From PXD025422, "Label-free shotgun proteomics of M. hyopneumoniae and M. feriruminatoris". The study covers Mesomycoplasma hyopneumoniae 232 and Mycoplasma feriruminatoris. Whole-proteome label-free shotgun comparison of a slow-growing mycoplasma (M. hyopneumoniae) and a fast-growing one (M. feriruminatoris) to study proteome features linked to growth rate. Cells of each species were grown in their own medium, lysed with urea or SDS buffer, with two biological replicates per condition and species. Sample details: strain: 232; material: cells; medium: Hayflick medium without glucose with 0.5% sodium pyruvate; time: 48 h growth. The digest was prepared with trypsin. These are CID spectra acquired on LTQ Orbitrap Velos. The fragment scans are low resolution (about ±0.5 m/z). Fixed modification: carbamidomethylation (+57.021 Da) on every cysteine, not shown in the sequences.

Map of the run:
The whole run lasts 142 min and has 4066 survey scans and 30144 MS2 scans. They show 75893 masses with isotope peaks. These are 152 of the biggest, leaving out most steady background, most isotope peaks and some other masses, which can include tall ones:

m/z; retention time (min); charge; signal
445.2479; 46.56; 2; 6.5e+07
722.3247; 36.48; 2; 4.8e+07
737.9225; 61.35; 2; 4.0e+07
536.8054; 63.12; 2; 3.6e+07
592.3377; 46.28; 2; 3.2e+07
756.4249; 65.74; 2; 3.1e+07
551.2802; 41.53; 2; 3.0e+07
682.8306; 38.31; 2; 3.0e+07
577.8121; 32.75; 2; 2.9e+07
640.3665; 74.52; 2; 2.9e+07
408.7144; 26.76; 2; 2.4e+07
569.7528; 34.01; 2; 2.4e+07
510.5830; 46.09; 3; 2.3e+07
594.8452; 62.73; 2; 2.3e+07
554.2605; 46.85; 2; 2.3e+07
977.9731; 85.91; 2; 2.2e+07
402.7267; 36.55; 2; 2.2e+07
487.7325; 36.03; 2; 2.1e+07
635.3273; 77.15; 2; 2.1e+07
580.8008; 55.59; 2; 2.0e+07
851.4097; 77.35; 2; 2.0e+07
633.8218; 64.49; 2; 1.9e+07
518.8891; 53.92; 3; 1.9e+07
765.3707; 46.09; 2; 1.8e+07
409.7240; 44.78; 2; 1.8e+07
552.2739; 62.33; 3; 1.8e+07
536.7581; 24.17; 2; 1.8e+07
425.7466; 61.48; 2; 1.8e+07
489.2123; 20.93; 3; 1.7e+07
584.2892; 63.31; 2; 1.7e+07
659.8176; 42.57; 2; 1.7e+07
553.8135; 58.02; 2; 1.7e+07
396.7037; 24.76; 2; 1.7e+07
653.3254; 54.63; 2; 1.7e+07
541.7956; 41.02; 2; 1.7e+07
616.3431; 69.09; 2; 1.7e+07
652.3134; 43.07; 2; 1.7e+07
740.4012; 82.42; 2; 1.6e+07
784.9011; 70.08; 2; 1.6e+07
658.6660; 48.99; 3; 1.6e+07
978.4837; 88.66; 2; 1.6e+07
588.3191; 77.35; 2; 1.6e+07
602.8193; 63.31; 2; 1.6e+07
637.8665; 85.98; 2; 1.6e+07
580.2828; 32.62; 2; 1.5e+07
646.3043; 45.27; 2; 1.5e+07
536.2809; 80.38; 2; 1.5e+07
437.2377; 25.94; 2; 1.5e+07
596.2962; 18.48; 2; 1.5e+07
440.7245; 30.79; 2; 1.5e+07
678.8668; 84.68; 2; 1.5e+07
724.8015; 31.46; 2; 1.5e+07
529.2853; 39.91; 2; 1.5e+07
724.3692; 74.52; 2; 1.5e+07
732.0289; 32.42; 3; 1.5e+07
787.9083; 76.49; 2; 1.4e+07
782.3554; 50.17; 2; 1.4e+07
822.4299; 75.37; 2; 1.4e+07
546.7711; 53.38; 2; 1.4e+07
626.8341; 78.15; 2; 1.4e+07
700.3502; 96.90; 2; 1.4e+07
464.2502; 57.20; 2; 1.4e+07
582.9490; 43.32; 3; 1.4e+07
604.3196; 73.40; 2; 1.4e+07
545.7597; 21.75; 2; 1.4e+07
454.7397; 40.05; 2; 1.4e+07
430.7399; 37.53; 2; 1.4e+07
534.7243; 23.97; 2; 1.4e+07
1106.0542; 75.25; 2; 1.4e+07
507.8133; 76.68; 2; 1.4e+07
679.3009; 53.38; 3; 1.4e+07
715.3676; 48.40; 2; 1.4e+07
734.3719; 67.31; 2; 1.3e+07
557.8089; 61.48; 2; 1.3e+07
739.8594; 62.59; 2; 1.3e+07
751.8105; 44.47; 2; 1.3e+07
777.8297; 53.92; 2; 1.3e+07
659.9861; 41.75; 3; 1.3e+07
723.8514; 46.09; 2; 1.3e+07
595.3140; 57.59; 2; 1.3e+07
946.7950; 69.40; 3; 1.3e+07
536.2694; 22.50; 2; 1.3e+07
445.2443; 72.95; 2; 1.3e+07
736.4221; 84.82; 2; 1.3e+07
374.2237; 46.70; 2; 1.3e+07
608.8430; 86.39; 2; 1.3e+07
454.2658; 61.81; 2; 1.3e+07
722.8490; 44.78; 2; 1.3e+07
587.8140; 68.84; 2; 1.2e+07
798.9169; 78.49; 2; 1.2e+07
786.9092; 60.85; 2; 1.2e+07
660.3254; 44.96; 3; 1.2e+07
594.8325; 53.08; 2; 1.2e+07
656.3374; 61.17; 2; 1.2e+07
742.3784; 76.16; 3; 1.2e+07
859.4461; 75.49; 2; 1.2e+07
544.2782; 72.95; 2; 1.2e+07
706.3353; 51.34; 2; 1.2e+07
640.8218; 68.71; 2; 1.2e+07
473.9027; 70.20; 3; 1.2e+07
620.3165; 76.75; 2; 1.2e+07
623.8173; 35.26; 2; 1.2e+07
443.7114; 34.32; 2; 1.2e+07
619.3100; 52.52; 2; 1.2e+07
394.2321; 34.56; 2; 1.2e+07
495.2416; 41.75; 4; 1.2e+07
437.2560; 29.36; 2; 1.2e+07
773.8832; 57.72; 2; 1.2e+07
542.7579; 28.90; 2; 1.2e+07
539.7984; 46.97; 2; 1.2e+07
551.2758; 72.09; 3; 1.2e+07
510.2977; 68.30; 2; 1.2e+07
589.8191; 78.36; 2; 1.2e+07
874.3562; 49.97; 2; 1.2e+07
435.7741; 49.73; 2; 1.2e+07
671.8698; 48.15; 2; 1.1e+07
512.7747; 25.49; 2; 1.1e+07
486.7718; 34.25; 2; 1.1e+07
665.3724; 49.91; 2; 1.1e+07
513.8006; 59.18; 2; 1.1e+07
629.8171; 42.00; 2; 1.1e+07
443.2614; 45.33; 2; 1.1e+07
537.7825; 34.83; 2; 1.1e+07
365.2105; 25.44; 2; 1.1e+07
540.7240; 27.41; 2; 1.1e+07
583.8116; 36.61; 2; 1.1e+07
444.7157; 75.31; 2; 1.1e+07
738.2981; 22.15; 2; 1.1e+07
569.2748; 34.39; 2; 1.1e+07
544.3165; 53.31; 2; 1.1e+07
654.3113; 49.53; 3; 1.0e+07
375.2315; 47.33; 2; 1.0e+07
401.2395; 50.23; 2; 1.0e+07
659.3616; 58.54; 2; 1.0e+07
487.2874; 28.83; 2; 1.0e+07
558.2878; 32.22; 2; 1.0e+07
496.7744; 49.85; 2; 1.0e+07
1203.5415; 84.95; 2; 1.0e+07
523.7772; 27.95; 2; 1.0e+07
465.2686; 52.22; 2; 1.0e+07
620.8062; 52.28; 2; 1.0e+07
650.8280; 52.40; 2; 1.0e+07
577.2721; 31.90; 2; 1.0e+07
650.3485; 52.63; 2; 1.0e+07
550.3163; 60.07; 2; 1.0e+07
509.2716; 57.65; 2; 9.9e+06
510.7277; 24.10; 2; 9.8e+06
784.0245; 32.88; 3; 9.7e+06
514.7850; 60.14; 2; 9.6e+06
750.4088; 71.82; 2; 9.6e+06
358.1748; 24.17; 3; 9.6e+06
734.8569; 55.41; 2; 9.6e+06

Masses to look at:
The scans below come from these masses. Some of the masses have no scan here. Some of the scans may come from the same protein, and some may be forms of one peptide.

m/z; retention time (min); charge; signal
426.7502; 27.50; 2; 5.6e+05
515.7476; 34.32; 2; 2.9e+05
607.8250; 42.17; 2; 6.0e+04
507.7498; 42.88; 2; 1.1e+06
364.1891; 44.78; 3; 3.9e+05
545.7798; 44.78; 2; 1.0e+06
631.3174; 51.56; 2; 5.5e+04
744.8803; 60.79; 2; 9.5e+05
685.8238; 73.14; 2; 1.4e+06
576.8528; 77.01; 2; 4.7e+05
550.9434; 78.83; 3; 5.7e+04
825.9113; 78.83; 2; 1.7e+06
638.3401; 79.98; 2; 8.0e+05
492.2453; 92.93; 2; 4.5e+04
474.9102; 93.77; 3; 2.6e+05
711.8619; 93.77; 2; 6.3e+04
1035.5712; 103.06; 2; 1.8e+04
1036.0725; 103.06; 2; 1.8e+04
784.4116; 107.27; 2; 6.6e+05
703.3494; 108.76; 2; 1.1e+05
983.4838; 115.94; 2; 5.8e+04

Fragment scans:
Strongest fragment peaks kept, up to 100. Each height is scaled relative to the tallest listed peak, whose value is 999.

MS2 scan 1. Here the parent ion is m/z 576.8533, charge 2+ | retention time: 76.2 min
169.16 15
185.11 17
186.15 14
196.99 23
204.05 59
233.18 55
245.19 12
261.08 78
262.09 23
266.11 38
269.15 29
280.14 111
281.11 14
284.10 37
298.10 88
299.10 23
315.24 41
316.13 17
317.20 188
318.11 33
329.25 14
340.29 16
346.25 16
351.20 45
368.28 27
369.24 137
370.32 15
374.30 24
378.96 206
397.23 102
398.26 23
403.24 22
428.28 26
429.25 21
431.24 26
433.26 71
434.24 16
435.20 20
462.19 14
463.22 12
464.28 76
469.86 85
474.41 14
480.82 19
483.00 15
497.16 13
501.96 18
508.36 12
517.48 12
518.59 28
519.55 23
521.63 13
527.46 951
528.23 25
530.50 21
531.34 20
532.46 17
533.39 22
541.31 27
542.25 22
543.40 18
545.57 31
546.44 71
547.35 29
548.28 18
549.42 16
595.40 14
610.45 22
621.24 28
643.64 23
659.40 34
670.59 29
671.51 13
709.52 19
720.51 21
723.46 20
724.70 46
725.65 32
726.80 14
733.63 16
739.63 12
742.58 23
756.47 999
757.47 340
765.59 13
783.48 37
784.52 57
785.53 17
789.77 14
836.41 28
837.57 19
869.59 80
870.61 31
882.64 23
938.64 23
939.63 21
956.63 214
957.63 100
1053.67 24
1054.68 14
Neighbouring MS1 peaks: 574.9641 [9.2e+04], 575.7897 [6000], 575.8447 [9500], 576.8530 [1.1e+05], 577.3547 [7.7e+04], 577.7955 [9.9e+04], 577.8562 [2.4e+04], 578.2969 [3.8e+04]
Candidate peptides: {"VPSLPLLSQAK": "99%"}
Source protein: ATPase dynein-related AAA domain-containing protein (mhp696, Q5ZZL2, Mesomycoplasma hyopneumoniae)
Peaks accounted for: 756.47 [y7], 527.46 [y10^2+], 757.47 [y7 isotope], 956.63 [y9], 378.96 [y7^2+], 369.24 [a4], 397.23 [b4], 957.63 [y9 isotope], 469.86 [y9-H2O^2+], 869.59 [y8], 546.44 [y5], 433.26 [y4], 266.11 [b3-H2O], 284.10 [b3], 659.40 [y6], 870.61 [y8 isotope], 547.35 [y5 isotope], 1053.67 [y10], 938.64 [y9-H2O], 398.26 [b4 isotope], 720.51 [b7], 434.24 [y4 isotope], 1054.68 [y10 isotope]

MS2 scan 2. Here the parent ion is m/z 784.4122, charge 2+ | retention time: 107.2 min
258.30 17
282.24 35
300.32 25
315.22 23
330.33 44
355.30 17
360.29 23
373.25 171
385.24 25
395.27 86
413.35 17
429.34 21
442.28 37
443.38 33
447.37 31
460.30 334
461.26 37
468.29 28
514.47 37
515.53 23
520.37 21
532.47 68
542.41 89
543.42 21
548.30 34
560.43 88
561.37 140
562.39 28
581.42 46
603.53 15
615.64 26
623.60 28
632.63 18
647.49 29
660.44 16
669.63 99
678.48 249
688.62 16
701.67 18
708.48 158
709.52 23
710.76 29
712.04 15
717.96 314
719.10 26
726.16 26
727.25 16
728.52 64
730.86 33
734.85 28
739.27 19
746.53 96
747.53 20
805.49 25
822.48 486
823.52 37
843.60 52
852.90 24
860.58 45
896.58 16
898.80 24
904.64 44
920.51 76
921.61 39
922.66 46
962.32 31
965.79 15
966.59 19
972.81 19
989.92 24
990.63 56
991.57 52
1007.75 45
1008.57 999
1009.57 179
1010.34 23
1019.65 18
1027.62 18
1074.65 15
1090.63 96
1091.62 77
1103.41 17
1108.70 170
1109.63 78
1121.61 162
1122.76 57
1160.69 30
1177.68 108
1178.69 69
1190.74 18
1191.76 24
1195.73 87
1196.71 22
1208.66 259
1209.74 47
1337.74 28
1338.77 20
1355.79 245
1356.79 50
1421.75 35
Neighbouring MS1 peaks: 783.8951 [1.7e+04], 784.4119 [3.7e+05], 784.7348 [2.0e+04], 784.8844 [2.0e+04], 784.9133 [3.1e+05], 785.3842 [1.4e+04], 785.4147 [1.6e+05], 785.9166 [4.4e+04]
Candidate peptides: {"VLFSLWNFTSPEK": "99%"}
Source protein: ATPase dynein-related AAA domain-containing protein (mhp696, Q5ZZL2, Mesomycoplasma hyopneumoniae)
Peaks accounted for: 1008.57 [y8], 822.48 [y7], 460.30 [y4], 1208.66 [y10], 678.48 [y11^2+], 1355.79 [y11], 1009.57 [y8 isotope], 373.25 [y3], 1108.70 [b9], 1121.61 [y9], 708.48 [y6], 561.37 [y5], 1177.68 [b10-H2O], 669.63 [y11-H2O^2+], 746.53 [b6], 1090.63 [b9-H2O], 542.41 [b5-H2O], 560.43 [b5], 1195.73 [b10], 1109.63 [b9 isotope], 532.47 [a5], 728.52 [b6-H2O], 1122.76 [y9 isotope], 843.60 [b7-NH3], 1356.79 [y11 isotope], 1209.74 [y10 isotope], 860.58 [b7], 1007.75 [b8], 442.28 [y4-H2O], 461.26 [y4 isotope], 823.52 [y7 isotope], 1421.75 [b12], 447.37 [b4], 562.39 [y5 isotope], 1337.74 [y11-H2O], 805.49 [y7-NH3], 709.52 [y6 isotope], 360.29 [b3], 1196.71 [b10 isotope], 429.34 [b4-H2O], 747.53 [b6 isotope]

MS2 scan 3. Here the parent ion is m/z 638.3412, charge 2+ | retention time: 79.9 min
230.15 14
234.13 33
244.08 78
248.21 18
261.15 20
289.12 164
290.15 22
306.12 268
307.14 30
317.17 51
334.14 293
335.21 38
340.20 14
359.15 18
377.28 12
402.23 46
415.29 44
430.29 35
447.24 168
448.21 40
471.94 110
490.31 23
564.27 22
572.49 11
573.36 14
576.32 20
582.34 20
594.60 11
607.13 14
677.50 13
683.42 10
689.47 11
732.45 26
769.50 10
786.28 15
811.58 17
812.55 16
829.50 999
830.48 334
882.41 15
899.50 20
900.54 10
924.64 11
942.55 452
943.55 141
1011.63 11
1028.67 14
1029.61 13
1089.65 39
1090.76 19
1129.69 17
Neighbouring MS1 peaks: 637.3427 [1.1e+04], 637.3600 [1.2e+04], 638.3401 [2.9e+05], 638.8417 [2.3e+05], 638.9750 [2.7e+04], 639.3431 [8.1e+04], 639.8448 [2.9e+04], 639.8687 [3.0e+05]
Candidate peptides: {"WFLPNQIETK": "99%"}
Source protein: ATPase dynein-related AAA domain-containing protein (mhp696, Q5ZZL2, Mesomycoplasma hyopneumoniae)
Peaks accounted for: 829.50 [y7], 942.55 [y8], 830.48 [y7 isotope], 334.14 [b2], 306.12 [a2], 447.24 [b3], 943.55 [y8 isotope], 471.94 [y8^2+], 317.17 [b2-NH3], 415.29 [y7^2+], 448.21 [b3 isotope], 1089.65 [y9], 430.29 [b3-NH3], 732.45 [y6], 490.31 [y4], 1090.76 [y9 isotope], 248.21 [y2]

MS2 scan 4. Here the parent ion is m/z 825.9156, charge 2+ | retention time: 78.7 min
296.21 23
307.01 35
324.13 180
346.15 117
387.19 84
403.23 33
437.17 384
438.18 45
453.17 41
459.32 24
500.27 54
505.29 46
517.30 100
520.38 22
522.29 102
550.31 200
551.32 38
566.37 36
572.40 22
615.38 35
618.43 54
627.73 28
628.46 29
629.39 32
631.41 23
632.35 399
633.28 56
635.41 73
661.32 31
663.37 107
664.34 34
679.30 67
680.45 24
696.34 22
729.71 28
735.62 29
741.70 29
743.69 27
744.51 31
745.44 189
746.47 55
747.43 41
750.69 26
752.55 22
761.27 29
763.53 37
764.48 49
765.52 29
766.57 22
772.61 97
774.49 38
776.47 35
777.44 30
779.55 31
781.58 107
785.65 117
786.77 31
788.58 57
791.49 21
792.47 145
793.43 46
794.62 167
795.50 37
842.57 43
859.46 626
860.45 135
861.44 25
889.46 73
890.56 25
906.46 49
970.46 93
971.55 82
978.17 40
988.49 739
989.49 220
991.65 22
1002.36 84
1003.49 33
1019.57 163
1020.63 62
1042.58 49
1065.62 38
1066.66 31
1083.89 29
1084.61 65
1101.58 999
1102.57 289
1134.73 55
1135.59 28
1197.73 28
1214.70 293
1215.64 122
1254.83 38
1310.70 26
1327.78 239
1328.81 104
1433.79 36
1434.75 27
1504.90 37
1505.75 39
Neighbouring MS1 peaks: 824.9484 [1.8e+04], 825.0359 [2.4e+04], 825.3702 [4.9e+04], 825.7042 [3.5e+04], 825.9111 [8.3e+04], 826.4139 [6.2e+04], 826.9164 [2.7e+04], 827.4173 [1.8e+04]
Candidate peptides: {"YCLILENIDNNAAK": "99%"}
Source protein: ATPase dynein-related AAA domain-containing protein (mhp696, Q5ZZL2, Mesomycoplasma hyopneumoniae)
Peaks accounted for: 1101.58 [y10], 988.49 [y9], 859.46 [y8], 632.35 [y6], 437.17 [b3], 1214.70 [y11], 1102.57 [y10 isotope], 1327.78 [y12], 989.49 [y9 isotope], 550.31 [b4], 745.44 [y7], 324.13 [b2], 1019.57 [b8], 792.47 [b6], 860.45 [y8 isotope], 1215.64 [y11 isotope], 663.37 [b5], 1328.81 [y12 isotope], 522.29 [a4], 517.30 [y5], 970.46 [y9-H2O], 889.46 [b7-NH3], 635.41 [a5], 1084.61 [y10-NH3], 1020.63 [b8 isotope], 633.28 [y6 isotope], 746.47 [y7 isotope], 500.27 [y5-NH3], 764.48 [a6], 906.46 [b7], 793.43 [b6 isotope], 438.18 [b3 isotope], 774.49 [b6-H2O], 1433.79 [b12], 615.38 [y6-NH3], 664.34 [b5 isotope], 403.23 [y4], 1197.73 [y11-NH3], 1434.75 [b12 isotope], 1310.70 [y12-NH3], 890.56 [b7-NH3 isotope], 296.21 [a2]

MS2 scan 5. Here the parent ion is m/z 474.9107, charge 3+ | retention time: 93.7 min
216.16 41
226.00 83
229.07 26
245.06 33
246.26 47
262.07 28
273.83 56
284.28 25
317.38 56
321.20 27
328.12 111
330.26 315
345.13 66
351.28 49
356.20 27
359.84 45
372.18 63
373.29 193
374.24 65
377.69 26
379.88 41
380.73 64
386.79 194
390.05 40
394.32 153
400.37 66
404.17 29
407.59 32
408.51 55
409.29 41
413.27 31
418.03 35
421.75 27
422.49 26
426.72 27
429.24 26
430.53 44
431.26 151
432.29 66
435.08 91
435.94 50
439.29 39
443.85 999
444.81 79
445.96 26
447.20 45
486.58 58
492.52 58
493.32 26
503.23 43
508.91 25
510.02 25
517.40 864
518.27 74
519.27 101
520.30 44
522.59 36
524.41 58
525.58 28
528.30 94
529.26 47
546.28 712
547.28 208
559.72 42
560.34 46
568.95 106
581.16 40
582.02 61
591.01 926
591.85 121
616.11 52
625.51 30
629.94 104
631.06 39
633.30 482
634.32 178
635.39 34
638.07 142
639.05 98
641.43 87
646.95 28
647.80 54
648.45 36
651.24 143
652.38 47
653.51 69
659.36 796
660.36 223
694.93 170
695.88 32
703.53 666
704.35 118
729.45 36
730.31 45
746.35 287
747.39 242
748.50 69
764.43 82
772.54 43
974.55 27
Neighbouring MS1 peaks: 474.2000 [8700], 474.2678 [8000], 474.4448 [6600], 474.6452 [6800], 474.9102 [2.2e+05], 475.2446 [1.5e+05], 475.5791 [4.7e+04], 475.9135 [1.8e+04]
Candidate peptides: {"QNFFNILDFHK": "99%"}
Source protein: ATPase dynein-related AAA domain-containing protein (mhp696, Q5ZZL2, Mesomycoplasma hyopneumoniae)
Peaks accounted for: 443.85 [y7^2+], 591.01 [y9^2+], 517.40 [y8^2+], 659.36 [y5], 546.28 [y4], 633.30 [b5-H2O], 330.26 [y5^2+], 746.35 [b6-H2O], 660.36 [y5 isotope], 547.28 [y4 isotope], 386.79 [y6^2+], 634.32 [b5-H2O isotope], 394.32 [y9^3+], 431.26 [y3], 651.24 [b5], 629.94 [b10-H2O^2+], 519.27 [b4-H2O], 528.30 [y4-H2O], 226.00 [b2-NH3], 764.43 [b6], 652.38 [b5 isotope], 772.54 [y6], 284.28 [y2]

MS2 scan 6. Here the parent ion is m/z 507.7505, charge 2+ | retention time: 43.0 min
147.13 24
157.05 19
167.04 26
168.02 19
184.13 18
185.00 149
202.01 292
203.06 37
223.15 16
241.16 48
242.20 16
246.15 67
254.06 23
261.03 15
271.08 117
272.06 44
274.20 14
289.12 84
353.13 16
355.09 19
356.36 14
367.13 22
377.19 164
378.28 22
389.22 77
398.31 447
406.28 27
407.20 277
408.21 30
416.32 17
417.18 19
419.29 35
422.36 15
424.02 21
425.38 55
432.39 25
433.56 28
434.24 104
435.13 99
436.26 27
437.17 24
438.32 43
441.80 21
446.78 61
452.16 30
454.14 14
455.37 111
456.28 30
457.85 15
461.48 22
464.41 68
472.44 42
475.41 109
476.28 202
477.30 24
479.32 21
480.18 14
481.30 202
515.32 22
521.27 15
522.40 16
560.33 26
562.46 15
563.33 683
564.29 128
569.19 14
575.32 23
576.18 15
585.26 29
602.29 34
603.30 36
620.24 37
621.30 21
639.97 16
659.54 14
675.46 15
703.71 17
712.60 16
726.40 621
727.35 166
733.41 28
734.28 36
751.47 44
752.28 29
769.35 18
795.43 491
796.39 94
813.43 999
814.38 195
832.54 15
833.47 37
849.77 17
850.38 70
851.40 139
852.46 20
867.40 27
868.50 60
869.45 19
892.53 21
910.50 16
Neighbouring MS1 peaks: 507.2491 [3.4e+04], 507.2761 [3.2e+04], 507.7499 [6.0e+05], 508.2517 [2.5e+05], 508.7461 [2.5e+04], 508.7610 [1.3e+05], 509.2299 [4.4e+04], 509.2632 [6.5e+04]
Candidate peptides: {"SNSYSVMVK": "99%"}
Source protein: ATPase dynein-related AAA domain-containing protein (mhp696, Q5ZZL2, Mesomycoplasma hyopneumoniae)
Peaks accounted for: 813.43 [y7], 563.33 [y5], 726.40 [y6], 795.43 [y7-H2O], 398.31 [y7-H2O^2+], 202.01 [b2], 407.20 [y7^2+], 476.28 [y4], 814.38 [y7 isotope], 727.35 [y6 isotope], 377.19 [y3], 185.00 [b2-NH3], 851.40 [b8-NH3], 564.29 [y5 isotope], 271.08 [b3-H2O], 455.37 [y8-H2O^2+], 434.24 [b4-H2O], 289.12 [b3], 850.38 [b8-H2O], 246.15 [y2], 868.50 [b8], 620.24 [b6-H2O], 452.16 [b4], 147.13 [y1], 477.30 [y4 isotope], 378.28 [y3 isotope], 852.46 [b8-NH3 isotope], 869.45 [b8 isotope]

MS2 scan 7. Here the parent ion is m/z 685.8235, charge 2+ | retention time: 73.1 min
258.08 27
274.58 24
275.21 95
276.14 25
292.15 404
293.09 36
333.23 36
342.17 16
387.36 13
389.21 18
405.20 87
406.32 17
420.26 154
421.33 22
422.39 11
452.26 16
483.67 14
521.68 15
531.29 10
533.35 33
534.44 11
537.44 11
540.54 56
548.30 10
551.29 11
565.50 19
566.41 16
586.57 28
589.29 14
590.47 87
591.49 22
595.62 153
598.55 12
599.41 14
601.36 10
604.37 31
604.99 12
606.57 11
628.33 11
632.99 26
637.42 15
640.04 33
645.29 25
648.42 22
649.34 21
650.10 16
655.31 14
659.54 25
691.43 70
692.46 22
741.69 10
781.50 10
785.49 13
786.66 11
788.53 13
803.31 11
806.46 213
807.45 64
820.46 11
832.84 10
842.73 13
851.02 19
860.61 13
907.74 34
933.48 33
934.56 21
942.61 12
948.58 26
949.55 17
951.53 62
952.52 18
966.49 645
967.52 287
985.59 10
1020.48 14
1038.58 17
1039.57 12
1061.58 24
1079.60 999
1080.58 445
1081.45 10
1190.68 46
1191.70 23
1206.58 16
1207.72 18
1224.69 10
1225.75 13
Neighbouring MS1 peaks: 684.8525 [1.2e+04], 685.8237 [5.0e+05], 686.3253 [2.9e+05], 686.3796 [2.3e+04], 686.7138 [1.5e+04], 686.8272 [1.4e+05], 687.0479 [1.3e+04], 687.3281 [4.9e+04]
Candidate peptides: {"YQICDTGLSWK": "99%"}
Source protein: ATPase dynein-related AAA domain-containing protein (mhp696, Q5ZZL2, Mesomycoplasma hyopneumoniae)
Peaks accounted for: 1079.60 [y9], 966.49 [y8], 1080.58 [y9 isotope], 292.15 [b2], 967.52 [y8 isotope], 806.46 [y7], 420.26 [y3], 595.62 [y10-H2O^2+], 275.21 [b2-NH3], 590.47 [y5], 405.20 [b3], 691.43 [y6], 807.45 [y7 isotope], 951.53 [b8], 540.54 [y9^2+], 1190.68 [y10-NH3], 333.23 [y2], 933.48 [b8-H2O], 533.35 [y4], 604.37 [y10^2+], 948.58 [y8-H2O], 1061.58 [y9-H2O], 1191.70 [y10-NH3 isotope], 692.46 [y6 isotope], 421.33 [y3 isotope], 591.49 [y5 isotope], 952.52 [b8 isotope], 406.32 [b3 isotope], 949.55 [y8-H2O isotope], 534.44 [y4 isotope]

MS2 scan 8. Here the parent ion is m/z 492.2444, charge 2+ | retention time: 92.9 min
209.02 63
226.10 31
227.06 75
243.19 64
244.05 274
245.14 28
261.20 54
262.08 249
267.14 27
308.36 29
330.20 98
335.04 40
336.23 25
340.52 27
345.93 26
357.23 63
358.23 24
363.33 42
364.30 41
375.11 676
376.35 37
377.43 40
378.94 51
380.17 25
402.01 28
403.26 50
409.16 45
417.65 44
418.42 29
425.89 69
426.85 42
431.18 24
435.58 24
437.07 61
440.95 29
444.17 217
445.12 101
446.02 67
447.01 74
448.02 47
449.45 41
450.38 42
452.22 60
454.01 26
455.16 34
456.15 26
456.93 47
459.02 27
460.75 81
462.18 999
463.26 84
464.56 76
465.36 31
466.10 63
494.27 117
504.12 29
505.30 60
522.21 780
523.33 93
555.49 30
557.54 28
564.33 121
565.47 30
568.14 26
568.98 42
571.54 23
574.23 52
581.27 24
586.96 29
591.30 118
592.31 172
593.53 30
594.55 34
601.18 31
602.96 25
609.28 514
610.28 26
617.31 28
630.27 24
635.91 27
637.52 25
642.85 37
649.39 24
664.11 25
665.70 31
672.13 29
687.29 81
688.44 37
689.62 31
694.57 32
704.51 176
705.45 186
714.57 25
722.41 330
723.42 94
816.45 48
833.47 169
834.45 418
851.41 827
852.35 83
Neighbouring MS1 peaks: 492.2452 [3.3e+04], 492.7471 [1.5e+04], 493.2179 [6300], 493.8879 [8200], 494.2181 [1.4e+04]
Candidate peptides: {"LFNFSLEN": "99%"}
Source protein: ATPase dynein-related AAA domain-containing protein (mhp696, Q5ZZL2, Mesomycoplasma hyopneumoniae)
Peaks accounted for: 462.18 [y4], 851.41 [b7], 522.21 [b4], 375.11 [y3 or b3], 609.28 [y5], 722.41 [b6], 244.05 [y2-H2O], 262.08 [y2], 444.17 [y4-H2O], 592.31 [b5-NH3 or y5-NH3], 833.47 [b7-H2O], 591.30 [b5-H2O or y5-H2O], 494.27 [a4], 523.33 [b4 isotope], 463.26 [y4 isotope], 243.19 [b2-H2O], 261.20 [b2], 610.28 [y5 isotope]

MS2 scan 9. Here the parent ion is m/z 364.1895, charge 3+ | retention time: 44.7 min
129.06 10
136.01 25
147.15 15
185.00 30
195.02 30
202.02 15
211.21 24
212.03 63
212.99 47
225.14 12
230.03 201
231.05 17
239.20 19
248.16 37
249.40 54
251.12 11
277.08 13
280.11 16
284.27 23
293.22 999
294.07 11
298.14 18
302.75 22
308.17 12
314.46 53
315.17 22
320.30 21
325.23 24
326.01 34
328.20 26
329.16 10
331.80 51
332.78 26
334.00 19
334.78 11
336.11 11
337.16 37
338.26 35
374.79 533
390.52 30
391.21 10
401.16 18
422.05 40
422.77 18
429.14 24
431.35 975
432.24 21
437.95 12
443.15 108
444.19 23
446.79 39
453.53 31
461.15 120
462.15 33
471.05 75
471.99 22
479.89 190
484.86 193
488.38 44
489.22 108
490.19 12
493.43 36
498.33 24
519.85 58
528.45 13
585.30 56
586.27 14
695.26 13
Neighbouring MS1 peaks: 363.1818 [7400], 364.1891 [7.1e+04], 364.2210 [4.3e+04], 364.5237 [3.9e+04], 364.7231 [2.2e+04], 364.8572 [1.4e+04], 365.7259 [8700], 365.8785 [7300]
Candidate peptides: {"DNLYSHITK": "99%"}
Source protein: ATPase dynein-related AAA domain-containing protein (mhp696, Q5ZZL2, Mesomycoplasma hyopneumoniae)
Peaks accounted for: 293.22 [y5^2+], 431.35 [y7^2+], 374.79 [y6^2+], 230.03 [b2], 489.22 [b4-NH3], 212.03 [b2-H2O], 585.30 [y5], 248.16 [y2], 136.01 [imm. Y], 498.33 [y4], 315.17 [a3], 586.27 [y5 isotope], 490.19 [b4-NH3 isotope]

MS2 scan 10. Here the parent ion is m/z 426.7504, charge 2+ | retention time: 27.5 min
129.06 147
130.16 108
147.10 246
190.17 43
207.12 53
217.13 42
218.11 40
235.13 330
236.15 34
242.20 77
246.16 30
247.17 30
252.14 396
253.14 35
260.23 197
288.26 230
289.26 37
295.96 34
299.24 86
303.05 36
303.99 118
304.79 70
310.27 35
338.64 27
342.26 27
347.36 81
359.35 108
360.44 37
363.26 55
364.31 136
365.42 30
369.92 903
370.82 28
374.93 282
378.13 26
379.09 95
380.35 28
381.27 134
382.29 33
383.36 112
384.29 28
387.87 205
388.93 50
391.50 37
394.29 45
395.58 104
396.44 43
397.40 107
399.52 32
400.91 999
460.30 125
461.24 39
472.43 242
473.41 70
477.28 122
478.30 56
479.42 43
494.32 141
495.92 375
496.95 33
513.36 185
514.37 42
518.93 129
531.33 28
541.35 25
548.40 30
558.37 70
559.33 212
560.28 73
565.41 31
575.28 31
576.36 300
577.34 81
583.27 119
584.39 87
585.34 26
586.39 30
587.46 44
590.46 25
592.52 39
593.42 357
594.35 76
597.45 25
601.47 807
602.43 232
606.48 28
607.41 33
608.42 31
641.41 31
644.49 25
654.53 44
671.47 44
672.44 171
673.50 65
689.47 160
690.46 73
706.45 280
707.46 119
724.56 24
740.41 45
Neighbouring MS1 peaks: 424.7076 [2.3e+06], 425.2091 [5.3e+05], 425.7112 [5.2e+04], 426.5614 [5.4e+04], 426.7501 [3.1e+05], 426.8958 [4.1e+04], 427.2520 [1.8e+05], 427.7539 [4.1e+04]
Candidate peptides: {"NHEIVLK": "99%"}
Source protein: ATPase dynein-related AAA domain-containing protein (mhp696, Q5ZZL2, Mesomycoplasma hyopneumoniae)
Peaks accounted for: 369.92 [y6^2+], 601.47 [y5], 252.14 [b2], 593.42 [b5], 235.13 [b2-NH3], 576.36 [b5-NH3], 706.45 [b6], 147.10 [y1], 472.43 [y4], 602.43 [y5 isotope], 260.23 [y2], 689.47 [b6-NH3], 494.32 [b4], 381.27 [b3], 477.28 [b4-NH3], 707.46 [b6 isotope], 359.35 [y3], 577.34 [b5-NH3 isotope], 594.35 [b5 isotope], 690.46 [b6-NH3 isotope], 473.41 [y4 isotope], 363.26 [b3-H2O], 360.44 [y3 isotope], 382.29 [b3 isotope], 342.26 [y3-NH3]

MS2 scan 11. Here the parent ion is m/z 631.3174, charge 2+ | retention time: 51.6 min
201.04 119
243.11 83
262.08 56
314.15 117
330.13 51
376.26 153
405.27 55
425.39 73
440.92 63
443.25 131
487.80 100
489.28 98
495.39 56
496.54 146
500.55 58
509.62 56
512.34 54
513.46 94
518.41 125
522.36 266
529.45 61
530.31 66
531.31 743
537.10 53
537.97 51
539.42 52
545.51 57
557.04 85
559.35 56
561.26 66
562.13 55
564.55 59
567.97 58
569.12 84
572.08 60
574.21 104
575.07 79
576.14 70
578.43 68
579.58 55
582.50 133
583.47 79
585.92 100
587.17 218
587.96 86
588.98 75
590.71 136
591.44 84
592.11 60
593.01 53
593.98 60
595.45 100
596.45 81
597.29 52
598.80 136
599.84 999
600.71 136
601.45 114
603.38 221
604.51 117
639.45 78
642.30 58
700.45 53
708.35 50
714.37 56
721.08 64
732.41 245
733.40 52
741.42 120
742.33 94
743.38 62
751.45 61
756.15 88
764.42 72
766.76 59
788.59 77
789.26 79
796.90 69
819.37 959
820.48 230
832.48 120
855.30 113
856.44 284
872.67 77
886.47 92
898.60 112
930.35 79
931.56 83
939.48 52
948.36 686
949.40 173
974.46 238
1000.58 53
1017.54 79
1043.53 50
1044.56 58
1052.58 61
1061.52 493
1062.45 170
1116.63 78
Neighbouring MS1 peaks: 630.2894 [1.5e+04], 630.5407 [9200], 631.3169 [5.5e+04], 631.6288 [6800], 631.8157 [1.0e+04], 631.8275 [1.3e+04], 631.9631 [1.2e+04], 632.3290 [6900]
Candidate peptides: {"SLLESENLNDK": "99%"}
Source protein: ATPase dynein-related AAA domain-containing protein (mhp696, Q5ZZL2, Mesomycoplasma hyopneumoniae)
Peaks accounted for: 819.37 [y7], 531.31 [y9^2+], 948.36 [y8], 1061.52 [y9], 732.41 [y6], 820.48 [y7 isotope], 603.38 [y5], 949.40 [y8 isotope], 1062.45 [y9 isotope], 376.26 [y3], 443.25 [b4], 201.04 [b2], 314.15 [b3], 604.51 [y5 isotope], 489.28 [y4], 886.47 [b8], 930.35 [y8-H2O], 530.31 [b5], 1044.56 [y9-NH3], 262.08 [y2], 714.37 [y6-H2O], 512.34 [b5-H2O], 1000.58 [b9], 733.40 [y6 isotope], 1043.53 [y9-H2O]

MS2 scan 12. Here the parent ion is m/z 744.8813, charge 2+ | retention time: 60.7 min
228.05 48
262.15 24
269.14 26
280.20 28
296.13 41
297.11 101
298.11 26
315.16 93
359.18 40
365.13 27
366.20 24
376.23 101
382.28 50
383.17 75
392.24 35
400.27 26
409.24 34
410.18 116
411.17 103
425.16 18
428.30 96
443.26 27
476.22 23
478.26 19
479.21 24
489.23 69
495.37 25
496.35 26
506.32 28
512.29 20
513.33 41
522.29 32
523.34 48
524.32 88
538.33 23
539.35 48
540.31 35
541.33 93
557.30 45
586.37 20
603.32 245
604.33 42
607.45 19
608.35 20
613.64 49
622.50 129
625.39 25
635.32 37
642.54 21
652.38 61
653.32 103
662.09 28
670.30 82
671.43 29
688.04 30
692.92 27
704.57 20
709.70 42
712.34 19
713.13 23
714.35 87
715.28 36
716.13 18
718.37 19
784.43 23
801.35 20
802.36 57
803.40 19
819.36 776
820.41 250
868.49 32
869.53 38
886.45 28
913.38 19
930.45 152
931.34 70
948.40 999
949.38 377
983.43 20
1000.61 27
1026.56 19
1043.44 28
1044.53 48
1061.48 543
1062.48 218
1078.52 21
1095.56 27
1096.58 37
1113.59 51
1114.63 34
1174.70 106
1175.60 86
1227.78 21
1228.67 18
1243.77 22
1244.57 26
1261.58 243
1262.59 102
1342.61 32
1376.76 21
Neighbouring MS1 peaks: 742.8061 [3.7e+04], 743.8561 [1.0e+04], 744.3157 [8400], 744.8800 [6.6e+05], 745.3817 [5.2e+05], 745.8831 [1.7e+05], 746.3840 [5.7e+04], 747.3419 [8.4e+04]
Relative to scan 11, this peptide measures about 227.13 Da heavier. Shared peaks include that scan's y2, y3, y4, y5, y7, y8 and y9. Shifted by that mass: that scan's b2 to 428.30 (b4 here), b3 to 541.33 (b5 here), b4 to 670.30 (b6 here), b8 to 1113.59 (b10 here).
Candidate peptides: {"LNSLLESENLNDK": "99%"}
Source protein: ATPase dynein-related AAA domain-containing protein (mhp696, Q5ZZL2, Mesomycoplasma hyopneumoniae)
Peaks accounted for: 948.40 [y8], 819.36 [y7], 1061.48 [y9], 949.38 [y8 isotope], 820.41 [y7 isotope], 603.32 [y5], 1261.58 [y11], 1062.48 [y9 isotope], 930.45 [y8-H2O], 622.50 [y11-H2O^2+], 410.18 [b4-H2O or y7^2+], 1174.70 [y10], 653.32 [b6-NH3], 1262.59 [y11 isotope], 297.11 [b3-H2O], 376.23 [y3], 428.30 [b4], 541.33 [b5], 315.16 [b3], 524.32 [b5-NH3], 714.35 [y6-H2O], 1175.60 [y10 isotope], 670.30 [b6], 489.23 [y4], 652.38 [b6-H2O], 802.36 [y7-NH3], 1113.59 [b10], 228.05 [b2], 1044.53 [y9-NH3], 523.34 [b5-H2O], 604.33 [y5 isotope], 513.33 [a5], 359.18 [y3-NH3], 1096.58 [b10-NH3], 1114.63 [b10 isotope], 1342.61 [b12], 868.49 [b8-H2O], 671.43 [b6 isotope], 886.45 [b8], 1043.44 [y9-H2O], 1095.56 [b10-H2O], 1000.61 [b9], 1244.57 [y11-NH3], 400.27 [a4], 262.15 [y2], 983.43 [b9-NH3], 801.35 [y7-H2O], 803.40 [y7-NH3 isotope]

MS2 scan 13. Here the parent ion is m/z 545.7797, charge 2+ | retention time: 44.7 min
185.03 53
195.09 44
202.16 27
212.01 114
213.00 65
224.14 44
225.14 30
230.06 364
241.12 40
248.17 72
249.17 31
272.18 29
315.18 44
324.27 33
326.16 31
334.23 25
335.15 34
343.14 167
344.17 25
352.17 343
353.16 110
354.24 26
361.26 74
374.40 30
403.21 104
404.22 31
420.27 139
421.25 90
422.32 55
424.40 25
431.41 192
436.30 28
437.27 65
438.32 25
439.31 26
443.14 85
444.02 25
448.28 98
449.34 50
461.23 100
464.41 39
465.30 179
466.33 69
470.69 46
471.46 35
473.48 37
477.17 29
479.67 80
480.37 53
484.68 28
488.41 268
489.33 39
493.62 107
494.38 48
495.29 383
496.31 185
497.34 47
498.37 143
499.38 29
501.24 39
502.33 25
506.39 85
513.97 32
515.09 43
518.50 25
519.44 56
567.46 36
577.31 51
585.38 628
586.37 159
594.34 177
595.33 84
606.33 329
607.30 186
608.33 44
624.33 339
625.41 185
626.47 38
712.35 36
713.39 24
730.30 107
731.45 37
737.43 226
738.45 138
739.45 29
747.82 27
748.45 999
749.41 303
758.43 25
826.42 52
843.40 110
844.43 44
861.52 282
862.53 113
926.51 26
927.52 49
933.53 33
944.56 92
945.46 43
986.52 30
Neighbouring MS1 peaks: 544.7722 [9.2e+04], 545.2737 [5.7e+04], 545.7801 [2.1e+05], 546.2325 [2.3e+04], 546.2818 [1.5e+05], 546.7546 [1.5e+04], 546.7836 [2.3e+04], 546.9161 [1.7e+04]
The same neutral mass as scan 9, at another charge and at about the same time. The peaks in common include scan 9's b2, y2, y4, y5 and y7^2+.
Candidate peptides: {"DNLYSHITK": "99%"}
Source protein: ATPase dynein-related AAA domain-containing protein (mhp696, Q5ZZL2, Mesomycoplasma hyopneumoniae)
Peaks accounted for: 748.45 [y6], 585.38 [y5], 230.06 [b2], 749.41 [y6 isotope], 861.52 [y7], 488.41 [y8^2+], 431.41 [y7^2+], 343.14 [b3], 586.37 [y5 isotope], 498.37 [y4], 212.01 [b2-H2O], 862.53 [y7 isotope], 843.40 [b7], 730.30 [b6], 944.56 [b8], 506.39 [b4], 361.26 [y3], 248.17 [y2], 480.37 [y4-H2O], 826.42 [b7-NH3], 927.52 [b8-NH3], 315.18 [a3], 945.46 [b8 isotope], 712.35 [b6-H2O], 326.16 [b3-NH3], 499.38 [y4 isotope], 202.16 [a2], 926.51 [b8-H2O]

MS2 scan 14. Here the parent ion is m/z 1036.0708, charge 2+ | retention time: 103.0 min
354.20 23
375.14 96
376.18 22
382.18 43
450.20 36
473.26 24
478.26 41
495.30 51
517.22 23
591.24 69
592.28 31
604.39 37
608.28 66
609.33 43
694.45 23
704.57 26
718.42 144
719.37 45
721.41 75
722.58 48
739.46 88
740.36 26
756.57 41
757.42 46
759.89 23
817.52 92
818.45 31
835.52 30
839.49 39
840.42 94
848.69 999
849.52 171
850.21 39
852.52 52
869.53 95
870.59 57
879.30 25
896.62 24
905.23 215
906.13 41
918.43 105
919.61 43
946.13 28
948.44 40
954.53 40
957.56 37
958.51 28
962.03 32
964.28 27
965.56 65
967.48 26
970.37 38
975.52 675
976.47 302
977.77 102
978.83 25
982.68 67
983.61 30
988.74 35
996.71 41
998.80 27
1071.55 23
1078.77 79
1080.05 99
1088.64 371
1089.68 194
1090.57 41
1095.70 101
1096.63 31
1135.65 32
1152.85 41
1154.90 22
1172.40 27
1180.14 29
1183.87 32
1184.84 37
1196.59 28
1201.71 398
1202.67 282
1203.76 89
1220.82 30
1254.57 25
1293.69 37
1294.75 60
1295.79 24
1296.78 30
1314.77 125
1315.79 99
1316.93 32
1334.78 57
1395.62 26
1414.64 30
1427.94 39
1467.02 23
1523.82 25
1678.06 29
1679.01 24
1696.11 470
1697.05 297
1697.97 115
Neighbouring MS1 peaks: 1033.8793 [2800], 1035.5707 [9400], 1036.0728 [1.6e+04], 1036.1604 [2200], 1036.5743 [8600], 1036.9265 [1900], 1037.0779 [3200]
Candidate peptides: {"NFIPGNLIIIGTVNSNLDR with an M+1 precursor": "99%"}
Source protein: ATPase dynein-related AAA domain-containing protein (mhp696, Q5ZZL2, Mesomycoplasma hyopneumoniae)
Peaks accounted for: 848.69 [y16^2+], 975.52 [y9], 1696.11 [y16], 1201.71 [y11], 1088.64 [y10], 976.47 [y9 isotope], 1697.05 [y16 isotope], 1202.67 [y11 isotope], 905.23 [y17^2+], 1089.68 [y10 isotope], 718.42 [y6], 1314.77 [y12], 918.43 [y8], 1095.70 [b10], 1315.79 [y12 isotope], 375.14 [b3], 869.53 [b8], 817.52 [y7], 739.46 [b7-NH3], 1078.77 [b10-NH3], 982.68 [b9], 965.56 [b9-NH3], 870.59 [b8 isotope], 1334.78 [b13-H2O], 852.52 [b8-NH3], 719.37 [y6 isotope], 919.61 [y8 isotope], 1152.85 [b11], 756.57 [b7], 1427.94 [y13], 957.56 [y9-H2O], 604.39 [y5], 1135.65 [b11-NH3], 818.45 [y7 isotope], 1096.63 [b10 isotope], 983.61 [b9 isotope], 1296.78 [y12-H2O], 1678.06 [y16-H2O], 740.36 [b7-NH3 isotope], 1523.82 [y14-H2O], 1467.02 [b14], 517.22 [y4], 1071.55 [y10-NH3], 376.18 [b3 isotope]

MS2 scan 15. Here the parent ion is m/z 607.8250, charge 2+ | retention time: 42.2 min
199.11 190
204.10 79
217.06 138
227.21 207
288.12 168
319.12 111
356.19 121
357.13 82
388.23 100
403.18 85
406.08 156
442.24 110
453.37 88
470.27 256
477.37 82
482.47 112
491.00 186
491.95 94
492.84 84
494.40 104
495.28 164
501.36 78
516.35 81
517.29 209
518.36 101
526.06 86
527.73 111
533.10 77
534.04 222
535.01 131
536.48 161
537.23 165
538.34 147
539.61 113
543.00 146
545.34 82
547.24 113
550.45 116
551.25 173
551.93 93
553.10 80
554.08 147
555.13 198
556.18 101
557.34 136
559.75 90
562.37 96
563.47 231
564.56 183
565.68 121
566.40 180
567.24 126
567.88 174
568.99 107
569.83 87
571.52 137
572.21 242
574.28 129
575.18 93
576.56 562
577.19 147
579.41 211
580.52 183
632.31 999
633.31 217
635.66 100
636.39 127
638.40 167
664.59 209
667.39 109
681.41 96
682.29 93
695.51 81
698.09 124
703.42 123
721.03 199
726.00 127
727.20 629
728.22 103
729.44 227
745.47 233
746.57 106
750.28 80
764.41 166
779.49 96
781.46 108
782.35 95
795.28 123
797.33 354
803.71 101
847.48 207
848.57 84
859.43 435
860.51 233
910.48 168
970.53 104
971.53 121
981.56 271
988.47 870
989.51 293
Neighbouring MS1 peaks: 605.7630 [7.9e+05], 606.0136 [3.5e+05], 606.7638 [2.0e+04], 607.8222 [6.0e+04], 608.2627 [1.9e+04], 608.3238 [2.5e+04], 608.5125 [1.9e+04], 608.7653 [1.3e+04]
Compared with scan 4, this peptide measures about 436.18 Da lighter. Recurring here: that scan's y4, y5, y6, y7, y8 and y9. Shifted by that mass: that scan's b5 to 227.21 (b2 here), b6 to 356.19 (b3 here), b7 to 470.27 (b4 here).
Candidate peptides: {"ILENIDNNAAK": "99%"}
Source protein: ATPase dynein-related AAA domain-containing protein (mhp696, Q5ZZL2, Mesomycoplasma hyopneumoniae)
Peaks accounted for: 632.31 [y6], 988.47 [y9], 859.43 [y8], 989.51 [y9 isotope], 470.27 [b4], 860.51 [y8 isotope], 745.47 [y7], 633.31 [y6 isotope], 517.29 [y5], 227.21 [b2], 199.11 [a2], 356.19 [b3], 442.24 [a4], 746.57 [y7 isotope], 681.41 [b6-NH3], 403.18 [y4]

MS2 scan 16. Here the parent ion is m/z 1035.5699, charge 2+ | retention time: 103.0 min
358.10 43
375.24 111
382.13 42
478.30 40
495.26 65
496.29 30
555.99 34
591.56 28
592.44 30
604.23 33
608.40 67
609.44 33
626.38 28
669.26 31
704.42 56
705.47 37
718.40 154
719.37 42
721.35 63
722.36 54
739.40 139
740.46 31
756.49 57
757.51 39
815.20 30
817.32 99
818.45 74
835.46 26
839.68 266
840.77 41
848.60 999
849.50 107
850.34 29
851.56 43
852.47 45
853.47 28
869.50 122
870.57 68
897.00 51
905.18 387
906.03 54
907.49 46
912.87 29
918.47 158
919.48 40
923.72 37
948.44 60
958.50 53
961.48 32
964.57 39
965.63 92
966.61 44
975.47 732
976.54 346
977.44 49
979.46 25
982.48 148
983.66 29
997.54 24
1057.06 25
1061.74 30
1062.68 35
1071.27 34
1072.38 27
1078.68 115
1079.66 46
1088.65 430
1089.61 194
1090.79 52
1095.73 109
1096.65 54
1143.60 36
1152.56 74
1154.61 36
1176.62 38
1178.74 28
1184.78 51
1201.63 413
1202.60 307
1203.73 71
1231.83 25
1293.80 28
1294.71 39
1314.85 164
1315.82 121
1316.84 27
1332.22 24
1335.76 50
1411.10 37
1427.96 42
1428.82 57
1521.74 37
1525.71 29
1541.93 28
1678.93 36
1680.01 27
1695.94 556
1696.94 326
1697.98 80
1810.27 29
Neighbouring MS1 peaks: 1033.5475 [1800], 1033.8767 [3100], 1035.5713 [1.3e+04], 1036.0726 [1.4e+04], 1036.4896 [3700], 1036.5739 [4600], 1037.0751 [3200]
Candidate peptides: {"NFIPGNLIIIGTVNSNLDR": "99%"}
Source protein: ATPase dynein-related AAA domain-containing protein (mhp696, Q5ZZL2, Mesomycoplasma hyopneumoniae)
Peaks accounted for: 848.60 [y16^2+], 975.47 [y9], 1695.94 [y16], 1088.65 [y10], 1201.63 [y11], 905.18 [y17^2+], 976.54 [y9 isotope], 1696.94 [y16 isotope], 1202.60 [y11 isotope], 839.68 [y16-H2O^2+], 1089.61 [y10 isotope], 1314.85 [y12], 918.47 [y8], 718.40 [y6], 982.48 [b9], 739.40 [b7-NH3], 869.50 [b8], 1315.82 [y12 isotope], 1078.68 [b10-NH3], 375.24 [b3], 1095.73 [b10], 817.32 [y7], 965.63 [b9-NH3], 870.57 [b8 isotope], 756.49 [b7], 1096.65 [b10 isotope], 958.50 [y9-NH3], 1335.76 [b13-NH3], 1079.66 [b10-NH3 isotope], 852.47 [b8-NH3], 966.61 [b9-NH3 isotope], 358.10 [b3-NH3], 851.56 [b8-H2O], 1427.96 [y13], 719.37 [y6 isotope], 919.48 [y8 isotope], 964.57 [b9-H2O], 1678.93 [y16-NH3], 604.23 [y5], 740.46 [b7-NH3 isotope], 983.66 [b9 isotope], 853.47 [b8-NH3 isotope], 1541.93 [y14], 626.38 [b6-NH3], 1680.01 [y16-NH3 isotope]

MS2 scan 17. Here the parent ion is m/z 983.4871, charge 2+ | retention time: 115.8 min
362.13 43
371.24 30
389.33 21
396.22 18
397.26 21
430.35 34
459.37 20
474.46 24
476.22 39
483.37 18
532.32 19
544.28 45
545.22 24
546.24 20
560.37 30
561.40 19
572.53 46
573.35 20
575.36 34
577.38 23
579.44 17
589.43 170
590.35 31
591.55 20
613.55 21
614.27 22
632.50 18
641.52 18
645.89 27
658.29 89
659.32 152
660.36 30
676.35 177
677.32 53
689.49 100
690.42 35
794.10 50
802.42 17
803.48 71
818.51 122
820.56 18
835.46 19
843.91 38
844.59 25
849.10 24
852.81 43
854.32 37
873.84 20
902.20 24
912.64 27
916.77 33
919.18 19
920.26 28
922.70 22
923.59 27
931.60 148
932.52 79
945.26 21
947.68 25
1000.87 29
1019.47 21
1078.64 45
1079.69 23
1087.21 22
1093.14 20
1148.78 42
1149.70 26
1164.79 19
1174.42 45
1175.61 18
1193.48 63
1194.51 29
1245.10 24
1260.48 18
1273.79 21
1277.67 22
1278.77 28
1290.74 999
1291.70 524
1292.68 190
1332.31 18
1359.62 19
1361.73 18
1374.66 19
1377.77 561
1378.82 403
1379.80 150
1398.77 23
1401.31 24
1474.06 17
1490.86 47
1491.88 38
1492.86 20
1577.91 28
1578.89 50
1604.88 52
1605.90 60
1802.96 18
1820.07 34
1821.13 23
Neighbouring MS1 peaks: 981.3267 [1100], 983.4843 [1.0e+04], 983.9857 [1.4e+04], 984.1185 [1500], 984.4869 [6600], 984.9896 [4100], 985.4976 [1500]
Candidate peptides: {"DFVNLSPDFLENWEIK": "99%"}
Source protein: ATPase dynein-related AAA domain-containing protein (mhp696, Q5ZZL2, Mesomycoplasma hyopneumoniae)
Peaks accounted for: 1290.74 [y10], 1377.77 [y11], 1291.70 [y10 isotope], 1378.82 [y11 isotope], 676.35 [b6], 589.43 [b5], 659.32 [b6-NH3], 931.60 [y7], 818.51 [y6], 689.49 [y5], 658.29 [b6-H2O], 932.52 [y7 isotope], 1605.90 [y13 isotope], 677.32 [b6 isotope], 1604.88 [y13], 1490.86 [y12], 1078.64 [y8], 362.13 [b3], 1148.78 [b10], 476.22 [b4], 1491.88 [y12 isotope], 690.42 [y5 isotope], 575.36 [y4], 1820.07 [b15], 590.35 [b5 isotope], 660.36 [b6-NH3 isotope], 371.24 [y3-H2O], 1577.91 [b13], 645.89 [y10^2+], 1149.70 [b10 isotope], 1079.69 [y8 isotope], 1821.13 [b15 isotope], 1277.67 [b11], 389.33 [y3], 1273.79 [y10-NH3], 459.37 [b4-NH3], 1802.96 [b15-NH3]

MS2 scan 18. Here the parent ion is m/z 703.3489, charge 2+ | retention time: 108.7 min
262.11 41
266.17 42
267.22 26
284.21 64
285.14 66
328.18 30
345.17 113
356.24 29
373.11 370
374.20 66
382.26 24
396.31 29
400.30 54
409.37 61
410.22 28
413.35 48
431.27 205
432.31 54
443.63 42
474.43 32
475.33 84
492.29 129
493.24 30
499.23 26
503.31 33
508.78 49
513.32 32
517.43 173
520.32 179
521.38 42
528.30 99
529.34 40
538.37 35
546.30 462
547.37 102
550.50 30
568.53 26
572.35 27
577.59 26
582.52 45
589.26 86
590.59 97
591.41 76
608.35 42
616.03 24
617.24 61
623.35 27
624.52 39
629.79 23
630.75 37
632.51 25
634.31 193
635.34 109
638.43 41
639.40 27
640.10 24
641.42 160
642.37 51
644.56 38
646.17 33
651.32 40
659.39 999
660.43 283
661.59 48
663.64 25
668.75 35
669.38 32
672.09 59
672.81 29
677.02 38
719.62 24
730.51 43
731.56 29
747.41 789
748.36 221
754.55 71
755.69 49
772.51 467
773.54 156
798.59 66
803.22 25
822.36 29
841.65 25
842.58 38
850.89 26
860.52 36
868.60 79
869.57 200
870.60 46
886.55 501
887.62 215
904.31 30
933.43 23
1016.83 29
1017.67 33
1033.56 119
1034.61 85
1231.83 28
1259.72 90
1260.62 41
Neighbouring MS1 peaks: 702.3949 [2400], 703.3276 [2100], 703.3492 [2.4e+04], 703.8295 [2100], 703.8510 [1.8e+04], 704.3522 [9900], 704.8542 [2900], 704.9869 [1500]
Compared with scan 5, the neutral mass is about 17.03 Da lighter. Recurring here: that scan's y2, y3, y4, y5, y6 and y8^2+. Moved by the same mass: that scan's b5 to 634.31, b6 to 747.41.
Candidate peptides: {"(-17.03)-QNFFNILDFHK": "99%"}
Source protein: ATPase dynein-related AAA domain-containing protein (mhp696, Q5ZZL2, Mesomycoplasma hyopneumoniae)
Peaks accounted for: 659.39 [y5], 747.41 [b6], 886.55 [y7], 772.51 [y6], 546.30 [y4], 373.11 [b3], 660.43 [y5 isotope], 748.36 [b6 isotope], 887.62 [y7 isotope], 431.27 [y3], 869.57 [y7-NH3], 634.31 [b5], 520.32 [b4], 517.43 [y8^2+], 641.42 [y5-H2O], 773.54 [y6 isotope], 492.29 [a4], 1033.56 [y8], 345.17 [a3], 547.37 [y4 isotope], 528.30 [y4-H2O], 1259.72 [b10], 1034.61 [y8 isotope], 868.60 [y7-H2O], 754.55 [y6-H2O], 374.20 [b3 isotope], 284.21 [y2], 617.24 [b5-NH3], 432.31 [y3 isotope], 870.60 [y7-NH3 isotope], 521.38 [b4 isotope], 266.17 [y2-H2O], 1260.62 [b10 isotope], 860.52 [b7], 503.31 [b4-NH3], 356.24 [b3-NH3]

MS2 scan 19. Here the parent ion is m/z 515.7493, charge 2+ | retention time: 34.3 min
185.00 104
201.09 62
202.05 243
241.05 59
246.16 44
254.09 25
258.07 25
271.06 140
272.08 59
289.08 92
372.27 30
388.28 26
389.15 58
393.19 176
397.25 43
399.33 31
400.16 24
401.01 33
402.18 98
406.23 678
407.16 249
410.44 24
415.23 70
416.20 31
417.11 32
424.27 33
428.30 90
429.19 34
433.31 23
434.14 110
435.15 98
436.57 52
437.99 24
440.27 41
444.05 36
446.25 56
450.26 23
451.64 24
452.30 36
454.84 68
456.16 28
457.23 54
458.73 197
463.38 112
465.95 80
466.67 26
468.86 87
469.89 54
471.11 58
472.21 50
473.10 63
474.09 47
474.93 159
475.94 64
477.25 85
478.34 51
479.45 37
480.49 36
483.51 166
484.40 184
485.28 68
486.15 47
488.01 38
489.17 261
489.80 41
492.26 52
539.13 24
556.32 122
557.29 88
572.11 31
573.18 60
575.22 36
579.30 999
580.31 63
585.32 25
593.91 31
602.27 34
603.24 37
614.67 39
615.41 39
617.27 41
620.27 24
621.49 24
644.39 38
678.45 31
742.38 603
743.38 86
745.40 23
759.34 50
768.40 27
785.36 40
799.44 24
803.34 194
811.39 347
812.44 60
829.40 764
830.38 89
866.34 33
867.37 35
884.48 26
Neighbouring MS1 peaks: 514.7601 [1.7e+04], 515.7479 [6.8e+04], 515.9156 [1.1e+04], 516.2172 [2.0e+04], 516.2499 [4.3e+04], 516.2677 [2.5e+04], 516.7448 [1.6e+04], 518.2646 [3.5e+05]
Relative to scan 6, this peptide measures about 16.00 Da heavier. Shared peaks include that scan's b2, b3 and y2. Shifted by that mass: that scan's y3 to 393.19, y4 to 492.26, y5 to 579.30, y6 to 742.38, y7 to 829.40.
Candidate peptides: {"SNSYSVM(+15.99)VK": "99%"}
Source protein: ATPase dynein-related AAA domain-containing protein (mhp696, Q5ZZL2, Mesomycoplasma hyopneumoniae)
Peaks accounted for: 579.30 [y5], 829.40 [y7], 406.23 [y7-H2O^2+], 742.38 [y6], 811.39 [y7-H2O], 202.05 [b2], 393.19 [y3], 271.06 [b3-H2O], 463.38 [y8-H2O^2+], 434.14 [b4-H2O], 185.00 [b2-NH3], 289.08 [b3], 830.38 [y7 isotope], 743.38 [y6 isotope], 580.31 [y5 isotope], 492.26 [y4], 246.16 [y2], 785.36 [b7], 867.37 [b8-NH3], 866.34 [b8-H2O], 539.13 [b5], 620.27 [b6-H2O]

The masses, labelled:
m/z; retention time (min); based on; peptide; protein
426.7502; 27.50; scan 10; NHEIVLK; mhp696
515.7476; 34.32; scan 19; SNSYSVM(+15.99)VK; mhp696
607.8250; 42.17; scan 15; ILENIDNNAAK; mhp696
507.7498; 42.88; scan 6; SNSYSVMVK; mhp696
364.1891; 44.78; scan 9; DNLYSHITK; mhp696
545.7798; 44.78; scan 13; DNLYSHITK; mhp696
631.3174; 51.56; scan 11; SLLESENLNDK; mhp696
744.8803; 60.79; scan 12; LNSLLESENLNDK; mhp696
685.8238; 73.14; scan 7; YQICDTGLSWK; mhp696
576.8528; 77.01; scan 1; VPSLPLLSQAK; mhp696
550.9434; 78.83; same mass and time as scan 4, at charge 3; YCLILENIDNNAAK; mhp696
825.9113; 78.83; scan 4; YCLILENIDNNAAK; mhp696
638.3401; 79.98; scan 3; WFLPNQIETK; mhp696
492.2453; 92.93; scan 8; LFNFSLEN; mhp696
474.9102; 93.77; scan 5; QNFFNILDFHK; mhp696
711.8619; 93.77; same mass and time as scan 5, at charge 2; QNFFNILDFHK; mhp696
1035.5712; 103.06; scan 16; NFIPGNLIIIGTVNSNLDR; mhp696
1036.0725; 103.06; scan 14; NFIPGNLIIIGTVNSNLDR with an M+1 precursor; mhp696
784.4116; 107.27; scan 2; VLFSLWNFTSPEK; mhp696
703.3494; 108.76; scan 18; (-17.03)-QNFFNILDFHK; mhp696
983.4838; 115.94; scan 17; DFVNLSPDFLENWEIK; mhp696

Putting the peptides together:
- Scans 1, 2, 3, 4, 5, 6, 7, 8, 9, 10, 11, 12, 13, 14, 15, 16, 17, 18 and 19: 15 peptides of ATPase dynein-related AAA domain-containing protein (mhp696, Q5ZZL2, Mesomycoplasma hyopneumoniae). These scans cover residues 499-509, 542-549, 558-568, 570-576, 666-679, 718-752, 757-776, 782-804, 816-828 and 835-843 of its 867 residues.